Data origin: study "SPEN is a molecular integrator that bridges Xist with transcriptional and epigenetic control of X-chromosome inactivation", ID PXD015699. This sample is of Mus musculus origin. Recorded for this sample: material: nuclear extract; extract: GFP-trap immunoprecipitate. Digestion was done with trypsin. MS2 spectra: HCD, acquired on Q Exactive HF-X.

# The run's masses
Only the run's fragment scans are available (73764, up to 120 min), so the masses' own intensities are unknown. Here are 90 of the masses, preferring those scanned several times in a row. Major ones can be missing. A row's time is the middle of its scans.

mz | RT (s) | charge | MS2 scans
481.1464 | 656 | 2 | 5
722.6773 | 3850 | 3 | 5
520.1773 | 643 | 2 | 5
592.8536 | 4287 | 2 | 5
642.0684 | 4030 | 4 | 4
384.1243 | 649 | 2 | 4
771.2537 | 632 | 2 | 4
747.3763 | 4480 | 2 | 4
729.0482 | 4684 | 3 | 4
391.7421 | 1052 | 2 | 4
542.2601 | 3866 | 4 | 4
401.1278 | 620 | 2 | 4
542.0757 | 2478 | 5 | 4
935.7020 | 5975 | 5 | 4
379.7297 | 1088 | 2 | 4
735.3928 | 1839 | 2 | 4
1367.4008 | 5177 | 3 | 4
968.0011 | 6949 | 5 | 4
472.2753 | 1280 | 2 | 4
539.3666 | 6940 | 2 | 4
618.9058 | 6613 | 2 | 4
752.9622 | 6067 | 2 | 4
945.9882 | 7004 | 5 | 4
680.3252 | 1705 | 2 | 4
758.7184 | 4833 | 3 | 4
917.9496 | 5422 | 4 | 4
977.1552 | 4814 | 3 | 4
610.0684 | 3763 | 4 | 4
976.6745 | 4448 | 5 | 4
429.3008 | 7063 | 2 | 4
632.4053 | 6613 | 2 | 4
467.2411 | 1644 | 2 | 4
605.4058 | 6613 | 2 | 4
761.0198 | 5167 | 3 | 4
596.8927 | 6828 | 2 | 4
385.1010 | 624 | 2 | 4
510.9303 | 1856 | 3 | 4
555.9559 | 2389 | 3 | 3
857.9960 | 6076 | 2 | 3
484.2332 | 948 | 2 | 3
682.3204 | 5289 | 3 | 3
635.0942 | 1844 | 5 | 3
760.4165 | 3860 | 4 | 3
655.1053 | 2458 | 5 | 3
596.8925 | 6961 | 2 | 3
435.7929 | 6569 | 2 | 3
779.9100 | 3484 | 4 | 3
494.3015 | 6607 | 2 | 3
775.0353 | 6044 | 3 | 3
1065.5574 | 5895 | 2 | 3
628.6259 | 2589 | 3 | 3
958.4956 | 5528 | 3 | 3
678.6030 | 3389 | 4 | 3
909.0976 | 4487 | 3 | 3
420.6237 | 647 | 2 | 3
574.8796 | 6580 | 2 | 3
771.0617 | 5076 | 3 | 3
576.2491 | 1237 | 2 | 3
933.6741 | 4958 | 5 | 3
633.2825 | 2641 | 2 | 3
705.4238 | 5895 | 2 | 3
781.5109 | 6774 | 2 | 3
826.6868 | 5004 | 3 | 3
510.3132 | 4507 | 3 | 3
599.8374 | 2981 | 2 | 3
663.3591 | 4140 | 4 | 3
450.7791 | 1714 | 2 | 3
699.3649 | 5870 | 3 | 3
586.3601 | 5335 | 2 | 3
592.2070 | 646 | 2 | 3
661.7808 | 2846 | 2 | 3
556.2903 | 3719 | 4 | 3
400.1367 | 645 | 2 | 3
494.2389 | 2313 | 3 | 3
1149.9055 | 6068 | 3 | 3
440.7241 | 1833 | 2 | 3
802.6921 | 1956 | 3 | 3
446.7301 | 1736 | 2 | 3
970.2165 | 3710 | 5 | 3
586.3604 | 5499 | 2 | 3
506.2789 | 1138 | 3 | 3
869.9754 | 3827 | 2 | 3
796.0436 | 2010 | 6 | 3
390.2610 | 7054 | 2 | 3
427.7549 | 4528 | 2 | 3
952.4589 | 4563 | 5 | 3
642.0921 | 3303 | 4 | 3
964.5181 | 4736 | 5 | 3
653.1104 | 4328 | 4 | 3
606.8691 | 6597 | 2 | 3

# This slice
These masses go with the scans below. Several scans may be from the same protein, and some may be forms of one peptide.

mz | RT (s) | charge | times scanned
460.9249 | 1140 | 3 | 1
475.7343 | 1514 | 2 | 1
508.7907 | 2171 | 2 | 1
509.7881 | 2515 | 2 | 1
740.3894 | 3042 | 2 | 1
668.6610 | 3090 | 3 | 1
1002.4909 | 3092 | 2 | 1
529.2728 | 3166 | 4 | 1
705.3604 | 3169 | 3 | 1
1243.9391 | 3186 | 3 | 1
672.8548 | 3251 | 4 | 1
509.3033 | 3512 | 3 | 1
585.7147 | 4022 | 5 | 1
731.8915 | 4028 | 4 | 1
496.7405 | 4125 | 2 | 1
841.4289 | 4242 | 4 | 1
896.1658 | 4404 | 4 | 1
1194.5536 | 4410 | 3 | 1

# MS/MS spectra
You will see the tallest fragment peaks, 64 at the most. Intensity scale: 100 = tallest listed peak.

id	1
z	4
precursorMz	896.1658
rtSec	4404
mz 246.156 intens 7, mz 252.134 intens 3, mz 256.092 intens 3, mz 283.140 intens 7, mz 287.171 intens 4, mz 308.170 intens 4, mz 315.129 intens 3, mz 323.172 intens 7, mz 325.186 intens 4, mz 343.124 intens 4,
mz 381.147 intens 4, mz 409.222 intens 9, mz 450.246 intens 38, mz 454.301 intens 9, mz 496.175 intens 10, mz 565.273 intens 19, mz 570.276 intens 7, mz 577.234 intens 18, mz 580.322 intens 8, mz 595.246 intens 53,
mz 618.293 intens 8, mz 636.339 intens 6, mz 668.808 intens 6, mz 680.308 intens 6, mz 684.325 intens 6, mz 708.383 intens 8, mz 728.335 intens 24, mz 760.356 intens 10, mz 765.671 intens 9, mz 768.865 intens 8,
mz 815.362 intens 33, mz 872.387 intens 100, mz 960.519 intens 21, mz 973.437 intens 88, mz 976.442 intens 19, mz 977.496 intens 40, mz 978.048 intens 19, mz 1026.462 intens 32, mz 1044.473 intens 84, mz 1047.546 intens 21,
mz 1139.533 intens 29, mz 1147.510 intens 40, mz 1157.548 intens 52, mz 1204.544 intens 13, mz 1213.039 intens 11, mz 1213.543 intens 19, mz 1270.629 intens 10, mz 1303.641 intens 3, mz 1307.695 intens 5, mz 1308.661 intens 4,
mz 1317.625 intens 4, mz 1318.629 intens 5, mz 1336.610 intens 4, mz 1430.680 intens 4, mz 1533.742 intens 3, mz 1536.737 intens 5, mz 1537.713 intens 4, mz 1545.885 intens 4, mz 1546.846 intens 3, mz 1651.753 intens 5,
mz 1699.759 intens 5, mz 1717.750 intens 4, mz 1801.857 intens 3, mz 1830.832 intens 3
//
Peaks accounted for:
  872.39 y8
  973.44 y9
  1044.47 y10
  595.25 b6
  1157.55 y11
  450.25 y4
  815.36 y7
  1026.46 y10-H2O
  728.34 y6
  565.27 y5
  976.44 b18 2+
  1213.54 b23 2+ isotope
  577.23 b6-H2O
  1204.54 b23-NH3 2+
  1213.04 b23 2+
  496.18 b5
  1270.63 y12
  760.36 b15-NH3 2+
  768.87 b15 2+
  283.14 y5 2+
  570.28 y11-H2O 2+
  246.16 y2
  668.81 b13 2+
  680.31 b19 3+
  1651.75 b16
  1536.74 b15
  1336.61 b13
  381.15 b4
Assignment: EGGHDVPSNKDVTSLDWNSDGTLLATGSYDGFAR
Certainty: confident, 99%
Runners-up: -
Protein: F-box-like/WD repeat-containing protein TBL1X (Tbl1x, Q9QXE7)

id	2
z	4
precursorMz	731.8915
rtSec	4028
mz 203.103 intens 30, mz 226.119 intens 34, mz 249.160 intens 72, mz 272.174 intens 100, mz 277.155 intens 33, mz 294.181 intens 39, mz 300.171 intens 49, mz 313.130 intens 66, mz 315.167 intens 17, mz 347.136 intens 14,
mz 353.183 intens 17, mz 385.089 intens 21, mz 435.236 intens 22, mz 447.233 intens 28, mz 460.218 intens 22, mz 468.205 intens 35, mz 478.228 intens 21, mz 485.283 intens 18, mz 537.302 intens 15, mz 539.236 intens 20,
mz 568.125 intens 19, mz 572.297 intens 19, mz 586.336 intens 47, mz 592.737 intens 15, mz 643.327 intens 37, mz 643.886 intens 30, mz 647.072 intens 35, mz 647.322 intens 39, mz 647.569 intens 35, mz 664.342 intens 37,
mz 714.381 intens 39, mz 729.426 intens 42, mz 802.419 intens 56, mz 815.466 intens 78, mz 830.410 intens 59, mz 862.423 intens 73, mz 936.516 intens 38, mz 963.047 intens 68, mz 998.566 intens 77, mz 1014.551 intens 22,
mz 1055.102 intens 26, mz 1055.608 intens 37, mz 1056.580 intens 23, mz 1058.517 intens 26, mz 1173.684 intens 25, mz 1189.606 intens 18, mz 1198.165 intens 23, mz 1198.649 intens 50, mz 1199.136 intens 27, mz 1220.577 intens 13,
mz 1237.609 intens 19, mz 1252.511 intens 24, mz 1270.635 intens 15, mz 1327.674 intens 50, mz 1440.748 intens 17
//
Peaks accounted for:
  272.17 a2
  998.57 y18 2+
  963.05 y17 2+
  300.17 b2
  1055.61 y19 2+ isotope
  447.23 y3
  1055.10 y19 2+
  1173.68 y10
  1198.17 y22 2+
Assignment: IWTEDGNLASTLGQHKGPIFALKWNK
Certainty: probable, 90%
Runners-up: -
Protein: F-box-like/WD repeat-containing protein TBL1X (Tbl1x, Q9QXE7)

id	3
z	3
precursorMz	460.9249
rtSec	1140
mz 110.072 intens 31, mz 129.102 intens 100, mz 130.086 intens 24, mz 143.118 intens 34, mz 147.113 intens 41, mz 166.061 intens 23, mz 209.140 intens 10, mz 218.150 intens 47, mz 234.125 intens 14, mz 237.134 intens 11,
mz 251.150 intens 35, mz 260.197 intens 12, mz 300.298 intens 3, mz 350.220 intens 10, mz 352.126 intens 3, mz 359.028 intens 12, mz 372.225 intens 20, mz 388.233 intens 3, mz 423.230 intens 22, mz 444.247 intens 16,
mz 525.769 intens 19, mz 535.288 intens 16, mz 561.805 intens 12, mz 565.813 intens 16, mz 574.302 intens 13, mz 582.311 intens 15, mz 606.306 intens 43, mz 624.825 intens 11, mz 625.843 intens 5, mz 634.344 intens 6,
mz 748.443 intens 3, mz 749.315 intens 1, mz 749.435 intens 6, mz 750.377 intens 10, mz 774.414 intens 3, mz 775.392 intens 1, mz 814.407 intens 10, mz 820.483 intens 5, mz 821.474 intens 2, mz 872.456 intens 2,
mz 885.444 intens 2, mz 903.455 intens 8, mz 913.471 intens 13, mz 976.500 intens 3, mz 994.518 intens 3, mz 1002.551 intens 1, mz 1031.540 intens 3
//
Peaks accounted for:
  129.10 y1-H2O
  218.15 y2
  147.11 y1
  251.15 b2
  110.07 imm(H)
  130.09 y1-NH3
  423.23 y11 3+
  565.81 y10 2+
  582.31 b10 2+
  350.22 b3
  903.46 y8
  634.34 y11 2+
  774.41 y7
  1031.54 y9
  885.44 y8-H2O
Assignment: IHVKEGERVDAK
Certainty: confident, 99%
Runners-up: -
Protein: Cytoplasmic FMR1-interacting protein 1 (Cyfip1, Q7TMB8)

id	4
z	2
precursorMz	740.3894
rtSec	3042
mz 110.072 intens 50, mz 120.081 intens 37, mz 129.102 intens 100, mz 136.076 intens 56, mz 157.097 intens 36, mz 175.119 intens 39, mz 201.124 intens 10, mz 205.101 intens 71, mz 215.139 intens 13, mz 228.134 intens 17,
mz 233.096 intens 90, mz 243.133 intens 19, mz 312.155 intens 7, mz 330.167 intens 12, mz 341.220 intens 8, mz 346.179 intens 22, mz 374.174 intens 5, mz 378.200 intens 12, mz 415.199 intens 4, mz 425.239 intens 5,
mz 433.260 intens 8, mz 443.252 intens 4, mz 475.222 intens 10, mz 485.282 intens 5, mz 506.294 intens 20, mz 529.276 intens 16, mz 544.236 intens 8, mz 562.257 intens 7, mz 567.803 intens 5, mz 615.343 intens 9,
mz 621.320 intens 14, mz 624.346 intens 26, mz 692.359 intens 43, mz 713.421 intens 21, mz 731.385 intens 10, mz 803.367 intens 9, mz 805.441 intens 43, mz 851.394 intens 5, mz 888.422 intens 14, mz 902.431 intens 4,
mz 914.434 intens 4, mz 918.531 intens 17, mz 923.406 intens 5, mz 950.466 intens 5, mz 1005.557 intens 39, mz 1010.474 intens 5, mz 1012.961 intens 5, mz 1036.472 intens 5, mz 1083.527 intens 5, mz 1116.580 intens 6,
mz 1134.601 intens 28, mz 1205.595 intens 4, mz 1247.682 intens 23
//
Peaks accounted for:
  129.10 y1-H2O
  233.10 b2
  205.10 a2
  692.36 y7
  805.44 y8
  1005.56 y10
  1134.60 y11
  624.35 y12 2+
  1247.68 y12
  346.18 b3
  506.29 y5
  243.13 internal LE
  918.53 y9
  621.32 y6
  215.14 internal LE-CO
  330.17 internal LES
  378.20 y4
  475.22 b4
  731.39 precursor-H2O 2+
  201.12 internal SL
  615.34 y12-H2O 2+
  312.16 internal LES-H2O
  562.26 b5
  1116.58 y11-H2O
  567.80 y11 2+
  374.17 internal MLE
  443.25 internal LESL
Assignment: TMLESLIADKSGSK
Certainty: confident, 99%
Runners-up: -
Protein: Cytoplasmic FMR1-interacting protein 1 (Cyfip1, Q7TMB8) (or a close relative)

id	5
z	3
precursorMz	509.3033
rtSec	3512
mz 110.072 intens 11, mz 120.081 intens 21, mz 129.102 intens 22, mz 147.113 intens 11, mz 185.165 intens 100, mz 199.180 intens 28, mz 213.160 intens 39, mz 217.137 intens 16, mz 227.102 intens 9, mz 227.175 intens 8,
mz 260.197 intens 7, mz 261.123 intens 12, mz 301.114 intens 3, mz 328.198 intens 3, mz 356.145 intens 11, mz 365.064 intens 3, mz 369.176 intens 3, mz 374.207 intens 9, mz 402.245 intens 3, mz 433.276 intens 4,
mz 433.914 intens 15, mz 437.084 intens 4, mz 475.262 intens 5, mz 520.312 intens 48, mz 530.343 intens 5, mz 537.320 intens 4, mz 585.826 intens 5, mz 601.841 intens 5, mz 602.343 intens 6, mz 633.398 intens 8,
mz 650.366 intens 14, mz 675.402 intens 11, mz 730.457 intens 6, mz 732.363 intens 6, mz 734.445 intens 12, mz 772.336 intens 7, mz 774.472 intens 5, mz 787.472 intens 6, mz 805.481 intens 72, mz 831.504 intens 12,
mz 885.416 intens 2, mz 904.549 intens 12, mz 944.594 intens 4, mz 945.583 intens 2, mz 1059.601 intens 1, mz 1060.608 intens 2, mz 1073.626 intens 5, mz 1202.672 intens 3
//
Peaks accounted for:
  199.18 a2
  433.91 y11 3+
  650.37 y11 2+
  831.50 y7
  227.18 b2
  730.46 y6
  602.34 y10 2+ isotope
  601.84 y10 2+
  1073.63 y9
  530.34 y4
  537.32 y9 2+
  944.59 y8
  402.25 y3
  1202.67 y10
Assignment: ILPEEITSLKNLR
Certainty: confident, 99%
Runners-up: -
Protein: Leucine-rich repeat-containing protein 40 (Lrrc40, Q9CRC8)
Apparently also in the isolation window: IVATLPYIK (2+), giving y1 147.11, b2 213.16, y2 260.20, y4 520.31, y5 633.40, y6 734.45, y7 805.48, y8 904.55

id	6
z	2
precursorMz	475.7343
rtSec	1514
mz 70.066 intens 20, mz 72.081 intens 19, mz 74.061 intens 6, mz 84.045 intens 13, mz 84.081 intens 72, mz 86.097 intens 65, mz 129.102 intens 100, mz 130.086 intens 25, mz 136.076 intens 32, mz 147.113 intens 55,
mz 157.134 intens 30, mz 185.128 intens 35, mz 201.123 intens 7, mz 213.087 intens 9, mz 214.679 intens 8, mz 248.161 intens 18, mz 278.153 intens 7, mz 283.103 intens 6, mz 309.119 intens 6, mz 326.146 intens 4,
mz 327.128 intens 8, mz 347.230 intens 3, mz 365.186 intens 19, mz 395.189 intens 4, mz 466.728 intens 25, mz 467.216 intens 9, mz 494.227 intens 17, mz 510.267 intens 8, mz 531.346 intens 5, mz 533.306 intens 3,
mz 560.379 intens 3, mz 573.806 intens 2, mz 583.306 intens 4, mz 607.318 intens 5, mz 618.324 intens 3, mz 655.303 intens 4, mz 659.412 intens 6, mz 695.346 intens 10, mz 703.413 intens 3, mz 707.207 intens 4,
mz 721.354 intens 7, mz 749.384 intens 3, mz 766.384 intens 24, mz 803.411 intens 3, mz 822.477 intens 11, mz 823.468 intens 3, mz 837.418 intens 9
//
Peaks accounted for:
  129.10 y1-H2O
  84.08 imm(K-NH3)
  86.10 imm(L/I)
  147.11 y1
  466.73 precursor-H2O 2+
  130.09 y1-NH3
  365.19 y3
  494.23 y4
  84.05 imm(E-H2O)
  213.09 b2-NH3
  467.22 precursor-NH3 2+
  327.13 b3-NH3
  278.15 y2
  721.35 y6
  74.06 imm(T)
  607.32 y5
  655.30 b6-H2O
  326.15 b3-H2O
Assignment: QTNIESMK
Certainty: confident, 99%
Runners-up: -
Protein: DNA (cytosine-5)-methyltransferase 3A (Dnmt3a, O88508)
Apparently also in the isolation window: KYQIAVTK (2+), giving y2 248.16, y3 347.23, y5 531.35, b4 533.31, y6 659.41, b6 703.41, y7 822.48

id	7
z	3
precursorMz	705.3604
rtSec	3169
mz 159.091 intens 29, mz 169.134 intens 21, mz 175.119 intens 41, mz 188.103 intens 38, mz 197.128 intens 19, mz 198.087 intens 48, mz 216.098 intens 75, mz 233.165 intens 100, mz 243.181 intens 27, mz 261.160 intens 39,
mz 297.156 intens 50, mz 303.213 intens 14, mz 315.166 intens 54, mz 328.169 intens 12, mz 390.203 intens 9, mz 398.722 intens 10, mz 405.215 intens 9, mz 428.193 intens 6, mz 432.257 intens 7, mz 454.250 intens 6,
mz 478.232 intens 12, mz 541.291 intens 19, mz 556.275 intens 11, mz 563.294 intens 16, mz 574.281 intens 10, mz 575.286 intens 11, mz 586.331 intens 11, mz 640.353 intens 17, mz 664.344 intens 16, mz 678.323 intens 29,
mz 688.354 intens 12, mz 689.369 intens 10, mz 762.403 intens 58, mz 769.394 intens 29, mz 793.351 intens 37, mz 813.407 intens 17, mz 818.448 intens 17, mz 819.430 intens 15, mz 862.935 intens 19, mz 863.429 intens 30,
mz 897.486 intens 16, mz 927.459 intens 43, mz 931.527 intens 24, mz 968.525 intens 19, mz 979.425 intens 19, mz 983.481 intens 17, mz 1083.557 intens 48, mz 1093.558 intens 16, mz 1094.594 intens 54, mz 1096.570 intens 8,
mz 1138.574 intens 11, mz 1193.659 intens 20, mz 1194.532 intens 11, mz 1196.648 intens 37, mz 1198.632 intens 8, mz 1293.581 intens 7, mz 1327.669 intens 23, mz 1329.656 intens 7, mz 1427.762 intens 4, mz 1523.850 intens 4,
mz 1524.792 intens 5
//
Peaks accounted for:
  233.17 a2
  762.40 y14 2+
  315.17 internal DAK
  1083.56 y10
  927.46 y17 2+
  175.12 y1
  261.16 b2
  1196.65 y11
  863.43 y16 2+ isotope
  769.39 y7
  1327.67 y12
  541.29 y5
  862.94 y16 2+
  968.53 y9
  640.35 y6
  664.34 y12 2+
  897.49 y8
  819.43 y15 2+
  328.17 internal PVM
  390.20 b3
  454.25 y4
Assignment: FLESNPVMIDAKEVSAAHR
Certainty: confident, 99%
Runners-up: -
Protein: DNA (cytosine-5)-methyltransferase 3A (Dnmt3a, O88508)

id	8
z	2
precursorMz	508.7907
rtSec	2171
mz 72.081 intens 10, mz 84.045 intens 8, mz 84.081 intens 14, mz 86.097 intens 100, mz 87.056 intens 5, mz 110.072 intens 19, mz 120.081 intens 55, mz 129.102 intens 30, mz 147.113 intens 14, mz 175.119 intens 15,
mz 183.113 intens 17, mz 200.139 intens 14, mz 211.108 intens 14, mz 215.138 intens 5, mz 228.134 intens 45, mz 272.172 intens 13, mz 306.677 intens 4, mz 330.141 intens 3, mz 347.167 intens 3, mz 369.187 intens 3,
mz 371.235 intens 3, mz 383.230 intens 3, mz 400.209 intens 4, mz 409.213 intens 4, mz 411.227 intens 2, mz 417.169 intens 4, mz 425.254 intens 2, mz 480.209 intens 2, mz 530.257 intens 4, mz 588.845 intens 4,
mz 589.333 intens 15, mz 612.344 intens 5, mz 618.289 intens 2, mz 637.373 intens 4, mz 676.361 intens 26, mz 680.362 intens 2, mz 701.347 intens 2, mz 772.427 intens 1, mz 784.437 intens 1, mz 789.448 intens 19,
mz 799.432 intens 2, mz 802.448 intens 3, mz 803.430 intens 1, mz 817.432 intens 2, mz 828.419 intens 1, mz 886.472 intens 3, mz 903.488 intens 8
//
Peaks accounted for:
  86.10 imm(L/I)
  228.13 b2
  129.10 y1-H2O
  676.36 y6
  789.45 y7
  589.33 y5
  84.08 imm(K-NH3)
  147.11 y1
  211.11 b2-NH3
  200.14 a2
  903.49 y8
  84.05 imm(Q-NH3)
  87.06 imm(N)
  330.14 internal SNQ
  411.23 b4-NH3
  772.43 y7-NH3
Assignment: LNLSSNQLK
Certainty: probable, 90%
Runners-up: -
Protein: Leucine-rich repeat-containing protein 40 (Lrrc40, Q9CRC8)

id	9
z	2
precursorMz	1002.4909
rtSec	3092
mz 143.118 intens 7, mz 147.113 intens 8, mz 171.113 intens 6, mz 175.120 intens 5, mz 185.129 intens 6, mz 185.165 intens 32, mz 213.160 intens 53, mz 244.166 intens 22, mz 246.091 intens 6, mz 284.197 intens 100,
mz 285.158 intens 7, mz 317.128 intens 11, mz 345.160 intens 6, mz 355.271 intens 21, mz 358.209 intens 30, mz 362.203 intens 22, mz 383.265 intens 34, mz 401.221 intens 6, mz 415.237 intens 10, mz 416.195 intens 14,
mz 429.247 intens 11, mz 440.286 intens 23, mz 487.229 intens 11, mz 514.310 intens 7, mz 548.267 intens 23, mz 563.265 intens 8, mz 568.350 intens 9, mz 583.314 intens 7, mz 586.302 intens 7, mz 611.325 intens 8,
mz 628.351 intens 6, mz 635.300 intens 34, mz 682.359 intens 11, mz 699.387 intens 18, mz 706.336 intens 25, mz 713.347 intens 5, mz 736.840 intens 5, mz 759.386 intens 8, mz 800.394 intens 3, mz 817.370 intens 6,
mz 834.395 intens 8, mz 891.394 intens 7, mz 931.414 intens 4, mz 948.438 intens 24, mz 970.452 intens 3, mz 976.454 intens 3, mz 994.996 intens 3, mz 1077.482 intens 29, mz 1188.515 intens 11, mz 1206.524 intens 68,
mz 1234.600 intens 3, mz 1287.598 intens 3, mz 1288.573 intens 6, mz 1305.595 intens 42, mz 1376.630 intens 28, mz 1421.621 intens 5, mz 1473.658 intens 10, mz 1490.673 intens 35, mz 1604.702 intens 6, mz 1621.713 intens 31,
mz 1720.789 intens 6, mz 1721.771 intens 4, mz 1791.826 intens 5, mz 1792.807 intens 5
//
Peaks accounted for:
  284.20 b3
  1206.52 y11
  213.16 b2
  1305.60 y12
  1490.67 y14
  383.27 b4
  635.30 y6
  185.17 a2
  1621.71 y15
  1077.48 y10
  1376.63 y13
  706.34 y7
  948.44 y9
  548.27 y5
  362.20 y3
  355.27 a4
  699.39 b7
  416.20 internal AVMN
  682.36 b7-NH3
  317.13 internal MNA
  1188.52 y11-H2O
  415.24 internal IAVM
  1473.66 y14-NH3
  834.40 y8
  147.11 y1
  611.33 b6-NH3
  143.12 internal AV-CO
  514.31 b5
  285.16 internal NAV
  817.37 y8-NH3
  185.13 internal IA
  628.35 b6
  246.09 internal MN
  171.11 internal AV
  1720.79 y16
  345.16 internal VMN
  1288.57 y12-NH3
  1791.83 y17
  736.84 y14-H2O 2+
  931.41 y9-NH3
Assignment: VIAVMNAVEENQASGESQK
Certainty: confident, 99%
Runners-up: -
Protein: DNA (cytosine-5)-methyltransferase 3A (Dnmt3a, O88508)

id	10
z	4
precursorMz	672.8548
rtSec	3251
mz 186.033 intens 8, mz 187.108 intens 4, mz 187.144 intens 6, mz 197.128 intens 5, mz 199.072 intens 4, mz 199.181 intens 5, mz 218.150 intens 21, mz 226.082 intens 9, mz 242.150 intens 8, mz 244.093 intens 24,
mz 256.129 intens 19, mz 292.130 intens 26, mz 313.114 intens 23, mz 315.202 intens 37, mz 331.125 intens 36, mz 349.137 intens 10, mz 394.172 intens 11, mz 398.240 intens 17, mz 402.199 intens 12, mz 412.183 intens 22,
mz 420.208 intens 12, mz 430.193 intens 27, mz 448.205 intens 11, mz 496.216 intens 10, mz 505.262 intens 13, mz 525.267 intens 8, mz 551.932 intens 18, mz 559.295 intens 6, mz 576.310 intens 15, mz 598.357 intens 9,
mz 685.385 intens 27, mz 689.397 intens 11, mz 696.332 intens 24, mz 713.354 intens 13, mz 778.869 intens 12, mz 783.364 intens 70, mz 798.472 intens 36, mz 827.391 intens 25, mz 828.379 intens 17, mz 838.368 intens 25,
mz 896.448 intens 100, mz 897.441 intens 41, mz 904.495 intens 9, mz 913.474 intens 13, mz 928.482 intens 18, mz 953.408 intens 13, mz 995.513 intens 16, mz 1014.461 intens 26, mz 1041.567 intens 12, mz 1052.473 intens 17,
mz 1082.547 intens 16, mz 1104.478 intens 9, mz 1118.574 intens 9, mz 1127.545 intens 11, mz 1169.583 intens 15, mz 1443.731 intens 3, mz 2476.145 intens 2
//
Peaks accounted for:
  1014.46 y9
  696.33 y7-NH3
  218.15 y2
  828.38 y8
  576.31 b5
  505.26 y5
  713.35 y7
  689.40 b6
  1127.55 y10
  904.50 b9
  1118.57 b11
  559.30 b5-NH3
Assignment: KGNYILSAGVDKTTIIWDAHTGEAK
Certainty: probable, 90%
Runners-up: -
Protein: F-box-like/WD repeat-containing protein TBL1X (Tbl1x, Q9QXE7)

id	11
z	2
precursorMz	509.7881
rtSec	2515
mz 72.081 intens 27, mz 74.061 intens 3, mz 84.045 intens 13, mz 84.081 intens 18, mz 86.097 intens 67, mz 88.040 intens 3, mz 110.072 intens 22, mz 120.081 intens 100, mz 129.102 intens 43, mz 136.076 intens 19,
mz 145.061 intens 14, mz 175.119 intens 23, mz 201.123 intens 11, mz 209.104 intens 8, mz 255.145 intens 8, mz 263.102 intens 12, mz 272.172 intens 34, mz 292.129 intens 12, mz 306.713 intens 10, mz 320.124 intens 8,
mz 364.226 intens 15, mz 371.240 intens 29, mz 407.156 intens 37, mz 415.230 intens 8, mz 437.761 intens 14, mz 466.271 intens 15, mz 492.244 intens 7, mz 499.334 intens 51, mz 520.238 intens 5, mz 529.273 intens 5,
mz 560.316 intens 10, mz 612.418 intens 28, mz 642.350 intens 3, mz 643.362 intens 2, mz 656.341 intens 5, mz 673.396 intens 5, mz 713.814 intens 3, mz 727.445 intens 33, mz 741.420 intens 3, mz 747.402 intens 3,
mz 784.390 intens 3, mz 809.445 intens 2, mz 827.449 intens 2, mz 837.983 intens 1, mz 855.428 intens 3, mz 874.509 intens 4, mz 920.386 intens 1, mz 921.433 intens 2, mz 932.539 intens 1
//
Peaks accounted for:
  120.08 imm(F)
  86.10 imm(L/I)
  499.33 y4
  407.16 b4
  272.17 y2
  727.45 y6
  371.24 y3
  612.42 y5
  72.08 imm(V)
  175.12 y1
  84.08 imm(K-NH3)
  466.27 y8 2+
  364.23 y6 2+
  145.06 b2
  437.76 y7 2+
  292.13 b3
  263.10 internal FD
  306.71 y5 2+
  320.12 internal GFD
  255.15 y2-NH3
  492.24 a5
  520.24 b5
  874.51 y7
  747.40 b7
  88.04 imm(D)
Assignment: SGFDIKVPR
Certainty: confident, 99%
Runners-up: -
Protein: Cytoplasmic FMR1-interacting protein 1 (Cyfip1, Q7TMB8)
Apparently also in the isolation window: RQELEQALGIRNT (3+), giving y5 560.32, y6 673.40, b6 784.39, b7 855.43

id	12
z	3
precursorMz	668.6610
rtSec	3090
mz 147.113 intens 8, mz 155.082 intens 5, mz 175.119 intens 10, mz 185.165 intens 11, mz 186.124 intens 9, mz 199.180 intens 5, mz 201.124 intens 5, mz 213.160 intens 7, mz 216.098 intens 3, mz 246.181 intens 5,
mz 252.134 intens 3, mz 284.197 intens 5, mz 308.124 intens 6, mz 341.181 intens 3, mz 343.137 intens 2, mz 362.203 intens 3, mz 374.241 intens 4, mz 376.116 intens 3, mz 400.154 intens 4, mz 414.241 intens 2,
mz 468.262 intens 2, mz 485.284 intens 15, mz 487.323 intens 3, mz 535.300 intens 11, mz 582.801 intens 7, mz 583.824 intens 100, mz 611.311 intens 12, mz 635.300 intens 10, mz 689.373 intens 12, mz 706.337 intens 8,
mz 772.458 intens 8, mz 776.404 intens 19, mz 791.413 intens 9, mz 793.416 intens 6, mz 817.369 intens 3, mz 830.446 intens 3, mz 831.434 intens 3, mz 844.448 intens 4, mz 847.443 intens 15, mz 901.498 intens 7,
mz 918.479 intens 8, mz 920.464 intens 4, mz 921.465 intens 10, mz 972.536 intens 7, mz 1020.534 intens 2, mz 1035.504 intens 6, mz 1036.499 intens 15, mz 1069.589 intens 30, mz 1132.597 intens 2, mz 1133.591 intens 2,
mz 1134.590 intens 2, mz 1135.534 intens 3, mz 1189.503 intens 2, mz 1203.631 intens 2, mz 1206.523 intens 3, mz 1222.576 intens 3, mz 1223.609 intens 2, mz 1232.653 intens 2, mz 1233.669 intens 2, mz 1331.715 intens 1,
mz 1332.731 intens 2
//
The same neutral mass as scan 9, in a different charge state and at about the same time. Shared peaks include that scan's b2, b3, y1, y3, y6, y7 and y11.
Peaks accounted for:
  185.17 a2
  635.30 y6
  147.11 y1
  706.34 y7
  213.16 b2
  284.20 b3
  362.20 y3
  817.37 y8-NH3
  1206.52 y11
  1189.50 y11-NH3
Assignment: VIAVMNAVEENQASGESQK
Certainty: probable, 90%
Runners-up: -
Protein: DNA (cytosine-5)-methyltransferase 3A (Dnmt3a, O88508)

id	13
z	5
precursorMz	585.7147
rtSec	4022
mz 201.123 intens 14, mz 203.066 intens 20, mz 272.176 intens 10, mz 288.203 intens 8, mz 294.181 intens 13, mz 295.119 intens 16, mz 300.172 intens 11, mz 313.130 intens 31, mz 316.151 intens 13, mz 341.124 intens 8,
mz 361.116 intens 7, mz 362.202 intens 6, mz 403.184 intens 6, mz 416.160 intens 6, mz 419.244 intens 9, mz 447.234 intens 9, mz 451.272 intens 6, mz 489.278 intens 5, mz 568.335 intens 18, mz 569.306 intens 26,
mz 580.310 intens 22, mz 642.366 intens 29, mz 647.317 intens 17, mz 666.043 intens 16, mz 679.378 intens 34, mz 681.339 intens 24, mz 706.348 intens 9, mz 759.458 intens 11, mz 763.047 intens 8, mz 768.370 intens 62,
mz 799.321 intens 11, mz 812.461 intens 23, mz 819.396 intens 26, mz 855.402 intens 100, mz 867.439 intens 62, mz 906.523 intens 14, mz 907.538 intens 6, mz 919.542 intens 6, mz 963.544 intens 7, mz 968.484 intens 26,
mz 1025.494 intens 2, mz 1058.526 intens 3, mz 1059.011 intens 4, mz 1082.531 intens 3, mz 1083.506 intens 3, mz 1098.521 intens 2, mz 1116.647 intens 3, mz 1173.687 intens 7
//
Same neutral mass as scan 2, in a different charge state and at about the same time. Recurring here: that scan's b2, y3 and y10.
Peaks accounted for:
  867.44 b16-H2O 2+
  642.37 y17 3+
  812.46 y14 2+
  666.04 y18 3+
  906.52 y7
  799.32 b7-NH3
  300.17 b2
  759.46 y6
  272.18 a2
  447.23 y3
  1173.69 y10
  919.54 y16 2+
  1116.65 y9
Assignment: IWTEDGNLASTLGQHKGPIFALKWNK
Certainty: probable, 90%
Runners-up: -
Protein: F-box-like/WD repeat-containing protein TBL1X (Tbl1x, Q9QXE7)
Apparently also in the isolation window: DGMGMVEYLR (2+), giving y2 288.20, b4 361.12, y3 451.27, y4 580.31, y5 679.38

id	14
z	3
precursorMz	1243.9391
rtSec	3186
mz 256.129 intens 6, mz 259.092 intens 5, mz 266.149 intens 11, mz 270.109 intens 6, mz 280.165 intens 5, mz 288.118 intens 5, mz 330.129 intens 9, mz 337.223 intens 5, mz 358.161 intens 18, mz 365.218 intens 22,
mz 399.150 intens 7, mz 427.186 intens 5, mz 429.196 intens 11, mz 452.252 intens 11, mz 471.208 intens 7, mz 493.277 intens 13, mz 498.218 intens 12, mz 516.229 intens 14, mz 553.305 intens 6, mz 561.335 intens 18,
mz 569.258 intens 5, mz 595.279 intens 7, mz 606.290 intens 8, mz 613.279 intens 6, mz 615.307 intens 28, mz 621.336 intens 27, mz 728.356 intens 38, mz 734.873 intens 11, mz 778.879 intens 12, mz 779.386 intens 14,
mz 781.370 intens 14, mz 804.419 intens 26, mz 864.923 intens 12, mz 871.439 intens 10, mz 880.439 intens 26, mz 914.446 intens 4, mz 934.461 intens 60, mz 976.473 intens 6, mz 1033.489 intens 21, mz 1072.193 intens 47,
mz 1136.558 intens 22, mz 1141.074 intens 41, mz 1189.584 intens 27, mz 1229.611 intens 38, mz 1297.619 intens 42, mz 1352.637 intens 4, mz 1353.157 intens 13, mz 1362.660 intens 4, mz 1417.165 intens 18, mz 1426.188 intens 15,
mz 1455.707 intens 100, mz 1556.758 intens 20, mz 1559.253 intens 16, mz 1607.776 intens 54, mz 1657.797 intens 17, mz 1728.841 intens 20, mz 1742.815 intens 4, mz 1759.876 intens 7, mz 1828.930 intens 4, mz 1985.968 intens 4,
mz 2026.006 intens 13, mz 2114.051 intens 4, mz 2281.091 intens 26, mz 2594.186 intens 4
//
Peaks accounted for:
  1455.71 y15
  1607.78 y33 2+
  1297.62 y27 2+
  1141.07 y24 2+
  1229.61 y13
  728.36 y15 2+
  615.31 y13 2+
  1189.58 y25-H2O 2+
  621.34 internal PPAVQQ
  880.44 b9
  804.42 y8
  1136.56 b11
  365.22 internal PPAV
  1033.49 y11
  1728.84 y18
  1556.76 y16
  358.16 b3
  561.34 y5
  1417.17 y29-NH3 2+
  1657.80 y17
  1559.25 y32 2+
  516.23 b5
  781.37 b8
  779.39 y16 2+ isotope
  2026.01 y21
  493.28 internal PPAVQ
  1353.16 y28-NH3 2+
  498.22 b5-H2O
  864.92 y18 2+
  778.88 y16 2+
  429.20 b4
  266.15 internal PPA
  330.13 internal EEA
  595.28 b6-H2O
  976.47 y10
  270.11 internal EAS-H2O
  613.28 b6
  256.13 internal ASP
  569.26 internal PTDPAS
  288.12 internal EAS
  259.09 internal EE
  1352.64 y28-H2O 2+
  1742.82 y36-NH3 2+
  914.45 y19 2+
Assignment: VEEASPPAVQQPTDPASPTVATTPEPVGGDAGDKNATK
Certainty: confident, 99%
Runners-up: -
Protein: DNA (cytosine-5)-methyltransferase 3A (Dnmt3a, O88508)

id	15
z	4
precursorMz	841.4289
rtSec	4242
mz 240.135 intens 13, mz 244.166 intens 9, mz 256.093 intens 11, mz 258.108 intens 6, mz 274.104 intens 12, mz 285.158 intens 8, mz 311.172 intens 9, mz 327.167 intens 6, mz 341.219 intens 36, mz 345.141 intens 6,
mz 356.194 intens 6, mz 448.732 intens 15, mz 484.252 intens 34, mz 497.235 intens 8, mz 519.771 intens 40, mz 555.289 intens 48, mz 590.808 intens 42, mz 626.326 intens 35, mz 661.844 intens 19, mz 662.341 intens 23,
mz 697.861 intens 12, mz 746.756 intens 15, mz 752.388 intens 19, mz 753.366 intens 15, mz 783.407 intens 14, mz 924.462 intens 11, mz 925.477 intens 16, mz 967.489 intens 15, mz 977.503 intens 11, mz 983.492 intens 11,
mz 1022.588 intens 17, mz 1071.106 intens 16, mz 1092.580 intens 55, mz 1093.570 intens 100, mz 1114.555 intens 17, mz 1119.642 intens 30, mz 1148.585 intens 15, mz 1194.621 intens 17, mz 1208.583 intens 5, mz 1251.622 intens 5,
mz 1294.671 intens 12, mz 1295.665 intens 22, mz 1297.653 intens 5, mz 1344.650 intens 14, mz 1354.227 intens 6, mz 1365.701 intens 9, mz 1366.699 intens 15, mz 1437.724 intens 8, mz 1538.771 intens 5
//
Peaks accounted for:
  1093.57 y11
  341.22 y3
  1295.67 y13
  1194.62 y12
  925.48 y9
  967.49 b10
  1366.70 y14
  783.41 y7
  240.14 internal PAA
  244.17 y2
  311.17 internal PAAA
  285.16 internal AAAA
  1437.72 y15
  1251.62 b14
  1538.77 y16
Assignment: LAQQQANAAAAAAAAAATATSTAATTPAAAAQQN(deam)PPK
Certainty: possible, 50%
Runners-up: LAQQQANAAAAAAAAAATATSTAATTPAAAAQ(deam)QNPPK - unlikely, 20%; LAQQQANAAAAAAAAAATATSTAATTPAAAAQQ(deam)NPPK - unlikely, 15%
Protein: F-box-like/WD repeat-containing protein TBL1X (Tbl1x, Q9QXE7)

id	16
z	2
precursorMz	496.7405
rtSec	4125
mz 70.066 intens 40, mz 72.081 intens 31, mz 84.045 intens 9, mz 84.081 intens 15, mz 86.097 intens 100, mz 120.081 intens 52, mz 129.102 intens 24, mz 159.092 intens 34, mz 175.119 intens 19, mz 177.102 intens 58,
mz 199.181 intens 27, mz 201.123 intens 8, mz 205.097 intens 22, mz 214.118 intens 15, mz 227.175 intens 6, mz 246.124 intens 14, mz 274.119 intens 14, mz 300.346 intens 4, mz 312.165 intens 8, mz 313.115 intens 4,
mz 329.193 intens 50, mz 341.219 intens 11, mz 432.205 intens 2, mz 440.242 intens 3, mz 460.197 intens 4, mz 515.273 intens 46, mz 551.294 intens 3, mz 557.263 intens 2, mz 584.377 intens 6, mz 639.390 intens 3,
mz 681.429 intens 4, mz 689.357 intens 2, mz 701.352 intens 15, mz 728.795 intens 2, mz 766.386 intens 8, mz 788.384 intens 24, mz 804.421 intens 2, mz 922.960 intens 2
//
Peaks accounted for:
  177.10 a2
  120.08 imm(F)
  329.19 y3
  515.27 y4
  70.07 imm(P)
  159.09 imm(W)
  788.38 y6
  205.10 b2
  175.12 y1
  701.35 y5
  274.12 b3-H2O
  312.17 y3-NH3
  460.20 b4-H2O
Assignment: GFSWWPGR
Certainty: confident, 99%
Runners-up: -
Protein: DNA (cytosine-5)-methyltransferase 3A (Dnmt3a, O88508)

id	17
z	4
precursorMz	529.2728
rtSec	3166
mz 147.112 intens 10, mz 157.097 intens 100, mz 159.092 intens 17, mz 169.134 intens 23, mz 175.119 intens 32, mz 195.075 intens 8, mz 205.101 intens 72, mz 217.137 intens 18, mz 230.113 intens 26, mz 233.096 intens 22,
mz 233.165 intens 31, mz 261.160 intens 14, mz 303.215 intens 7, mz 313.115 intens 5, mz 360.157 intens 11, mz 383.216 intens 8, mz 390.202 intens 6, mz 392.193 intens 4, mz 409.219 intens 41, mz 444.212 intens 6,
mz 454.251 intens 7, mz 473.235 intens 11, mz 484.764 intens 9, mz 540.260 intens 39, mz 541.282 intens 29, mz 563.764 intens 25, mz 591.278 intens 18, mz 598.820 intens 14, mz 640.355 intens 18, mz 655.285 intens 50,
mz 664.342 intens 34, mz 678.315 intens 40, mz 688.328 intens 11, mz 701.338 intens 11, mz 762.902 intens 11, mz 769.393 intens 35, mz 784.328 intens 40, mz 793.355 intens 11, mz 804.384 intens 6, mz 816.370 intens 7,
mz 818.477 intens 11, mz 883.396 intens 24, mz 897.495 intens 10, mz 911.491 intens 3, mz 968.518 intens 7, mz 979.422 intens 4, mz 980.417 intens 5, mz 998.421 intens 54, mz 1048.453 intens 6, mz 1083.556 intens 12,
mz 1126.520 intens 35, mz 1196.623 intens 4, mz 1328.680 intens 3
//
Same neutral mass as scan 7, in a different charge state and at about the same time. Recurring here: that scan's y5, y6, y7, y8, y9, y10, y11 and y12 2+.
Peaks accounted for:
  769.39 y7
  664.34 y12 2+
  175.12 y1
  233.17 a2
  541.28 y5
  230.11 internal SAA
  591.28 b5
  640.36 y6
  598.82 y11 2+
  261.16 b2
  1083.56 y10
  360.16 internal MID
  688.33 b6
  897.50 y8
  484.76 y9 2+
  383.22 y3
  454.25 y4
  968.52 y9
  444.21 internal LESN
  390.20 b3
  1196.62 y11
Assignment: FLESNPVMIDAKEVSAAHR
Certainty: confident, 99%
Runners-up: -
Protein: DNA (cytosine-5)-methyltransferase 3A (Dnmt3a, O88508)

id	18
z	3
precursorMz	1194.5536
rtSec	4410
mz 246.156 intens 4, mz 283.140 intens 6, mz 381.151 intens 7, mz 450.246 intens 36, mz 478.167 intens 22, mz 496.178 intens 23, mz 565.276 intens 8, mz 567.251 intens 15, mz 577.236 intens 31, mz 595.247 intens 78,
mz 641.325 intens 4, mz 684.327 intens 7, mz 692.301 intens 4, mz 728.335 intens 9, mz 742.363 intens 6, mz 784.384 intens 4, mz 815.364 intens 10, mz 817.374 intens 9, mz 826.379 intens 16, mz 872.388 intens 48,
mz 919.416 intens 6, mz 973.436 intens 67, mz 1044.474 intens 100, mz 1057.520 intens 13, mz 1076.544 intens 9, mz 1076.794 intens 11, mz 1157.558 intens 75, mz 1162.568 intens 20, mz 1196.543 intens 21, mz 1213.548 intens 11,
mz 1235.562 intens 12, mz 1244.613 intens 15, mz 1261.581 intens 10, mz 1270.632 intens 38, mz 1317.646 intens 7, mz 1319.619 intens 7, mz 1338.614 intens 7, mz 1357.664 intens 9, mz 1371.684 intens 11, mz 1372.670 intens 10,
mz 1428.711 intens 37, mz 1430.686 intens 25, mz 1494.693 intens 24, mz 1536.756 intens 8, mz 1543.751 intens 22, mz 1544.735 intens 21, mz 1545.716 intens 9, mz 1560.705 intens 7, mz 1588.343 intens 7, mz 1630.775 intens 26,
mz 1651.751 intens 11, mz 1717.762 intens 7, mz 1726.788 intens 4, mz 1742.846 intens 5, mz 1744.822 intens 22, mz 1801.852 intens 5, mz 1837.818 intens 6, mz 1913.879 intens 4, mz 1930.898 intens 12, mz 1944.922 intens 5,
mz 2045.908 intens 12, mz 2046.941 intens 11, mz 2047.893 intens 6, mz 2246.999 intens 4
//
The same neutral mass as scan 1, at another charge and at about the same time. Recurring here: scan 1's y5 2+, y6, y7, y8, y9, y10, y11 and y12.
Peaks accounted for:
  1044.47 y10
  595.25 b6
  1157.56 y11
  973.44 y9
  872.39 y8
  1270.63 y12
  1428.71 y14
  450.25 y4
  577.24 b6-H2O
  1630.78 y16
  496.18 b5
  1744.82 y17
  1543.75 y15
  478.17 b5-H2O
  826.38 b16 2+
  567.25 a6
  2045.91 y19
  1930.90 y18
  1235.56 b12
  1651.75 b16
  1371.68 y13
  815.36 y7
  817.37 b16-H2O 2+
  728.34 y6
  565.28 y5
  381.15 b4
  919.42 b17 2+
  1837.82 b17
  283.14 y5 2+
  246.16 y2
  1726.79 y33 2+
  641.33 internal PSNKDV
  1913.88 y18-NH3
  692.30 b7
Assignment: EGGHDVPSNKDVTSLDWNSDGTLLATGSYDGFAR
Certainty: confident, 99%
Runners-up: -
Protein: F-box-like/WD repeat-containing protein TBL1X (Tbl1x, Q9QXE7)

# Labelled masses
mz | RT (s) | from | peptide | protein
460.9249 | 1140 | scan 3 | IHVKEGERVDAK | Cyfip1
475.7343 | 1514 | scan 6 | QTNIESMK | Dnmt3a
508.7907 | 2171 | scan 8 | LNLSSNQLK | Lrrc40
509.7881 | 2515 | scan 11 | SGFDIKVPR | Cyfip1
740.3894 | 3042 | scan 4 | TMLESLIADKSGSK | Cyfip1 (or a close relative)
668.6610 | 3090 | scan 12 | VIAVMNAVEENQASGESQK | Dnmt3a
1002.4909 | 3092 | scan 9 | VIAVMNAVEENQASGESQK | Dnmt3a
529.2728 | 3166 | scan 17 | FLESNPVMIDAKEVSAAHR | Dnmt3a
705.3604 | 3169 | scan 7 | FLESNPVMIDAKEVSAAHR | Dnmt3a
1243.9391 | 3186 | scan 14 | VEEASPPAVQQPTDPASPTVATTPEPVGGDAGDKNATK | Dnmt3a
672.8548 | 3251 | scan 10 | KGNYILSAGVDKTTIIWDAHTGEAK | Tbl1x
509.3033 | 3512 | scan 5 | ILPEEITSLKNLR | Lrrc40
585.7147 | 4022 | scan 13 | IWTEDGNLASTLGQHKGPIFALKWNK | Tbl1x
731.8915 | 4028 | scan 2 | IWTEDGNLASTLGQHKGPIFALKWNK | Tbl1x
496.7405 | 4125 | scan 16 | GFSWWPGR | Dnmt3a
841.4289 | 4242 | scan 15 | LAQQQANAAAAAAAAAATATSTAATTPAAAAQQN(deam)PPK (site uncertain) | Tbl1x
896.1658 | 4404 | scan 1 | EGGHDVPSNKDVTSLDWNSDGTLLATGSYDGFAR | Tbl1x
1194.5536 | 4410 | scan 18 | EGGHDVPSNKDVTSLDWNSDGTLLATGSYDGFAR | Tbl1x

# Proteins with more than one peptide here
- Scans 1, 2, 10, 13, 15 and 18: 4 peptides of F-box-like/WD repeat-containing protein TBL1X (Tbl1x, Q9QXE7). These scans cover residues 103-139 and 230-314 of its 527 residues.
- Scans 3, 4 and 11: 3 peptides of Cytoplasmic FMR1-interacting protein 1 (Cyfip1, Q7TMB8). These scans cover residues 541-549, 564-577 and 1035-1046 of its 1253 residues. 1 of the peptides could also come from a close relative.
- Scans 5 and 8: 2 peptides of Leucine-rich repeat-containing protein 40 (Lrrc40, Q9CRC8). These scans cover residues 142-154 and 202-210 of its 602 residues.
- Scans 6, 7, 9, 12, 14, 16 and 17: 5 peptides of DNA (cytosine-5)-methyltransferase 3A (Dnmt3a, O88508). These scans cover residues 151-158, 216-272, 298-305 and 768-786 of its 908 residues.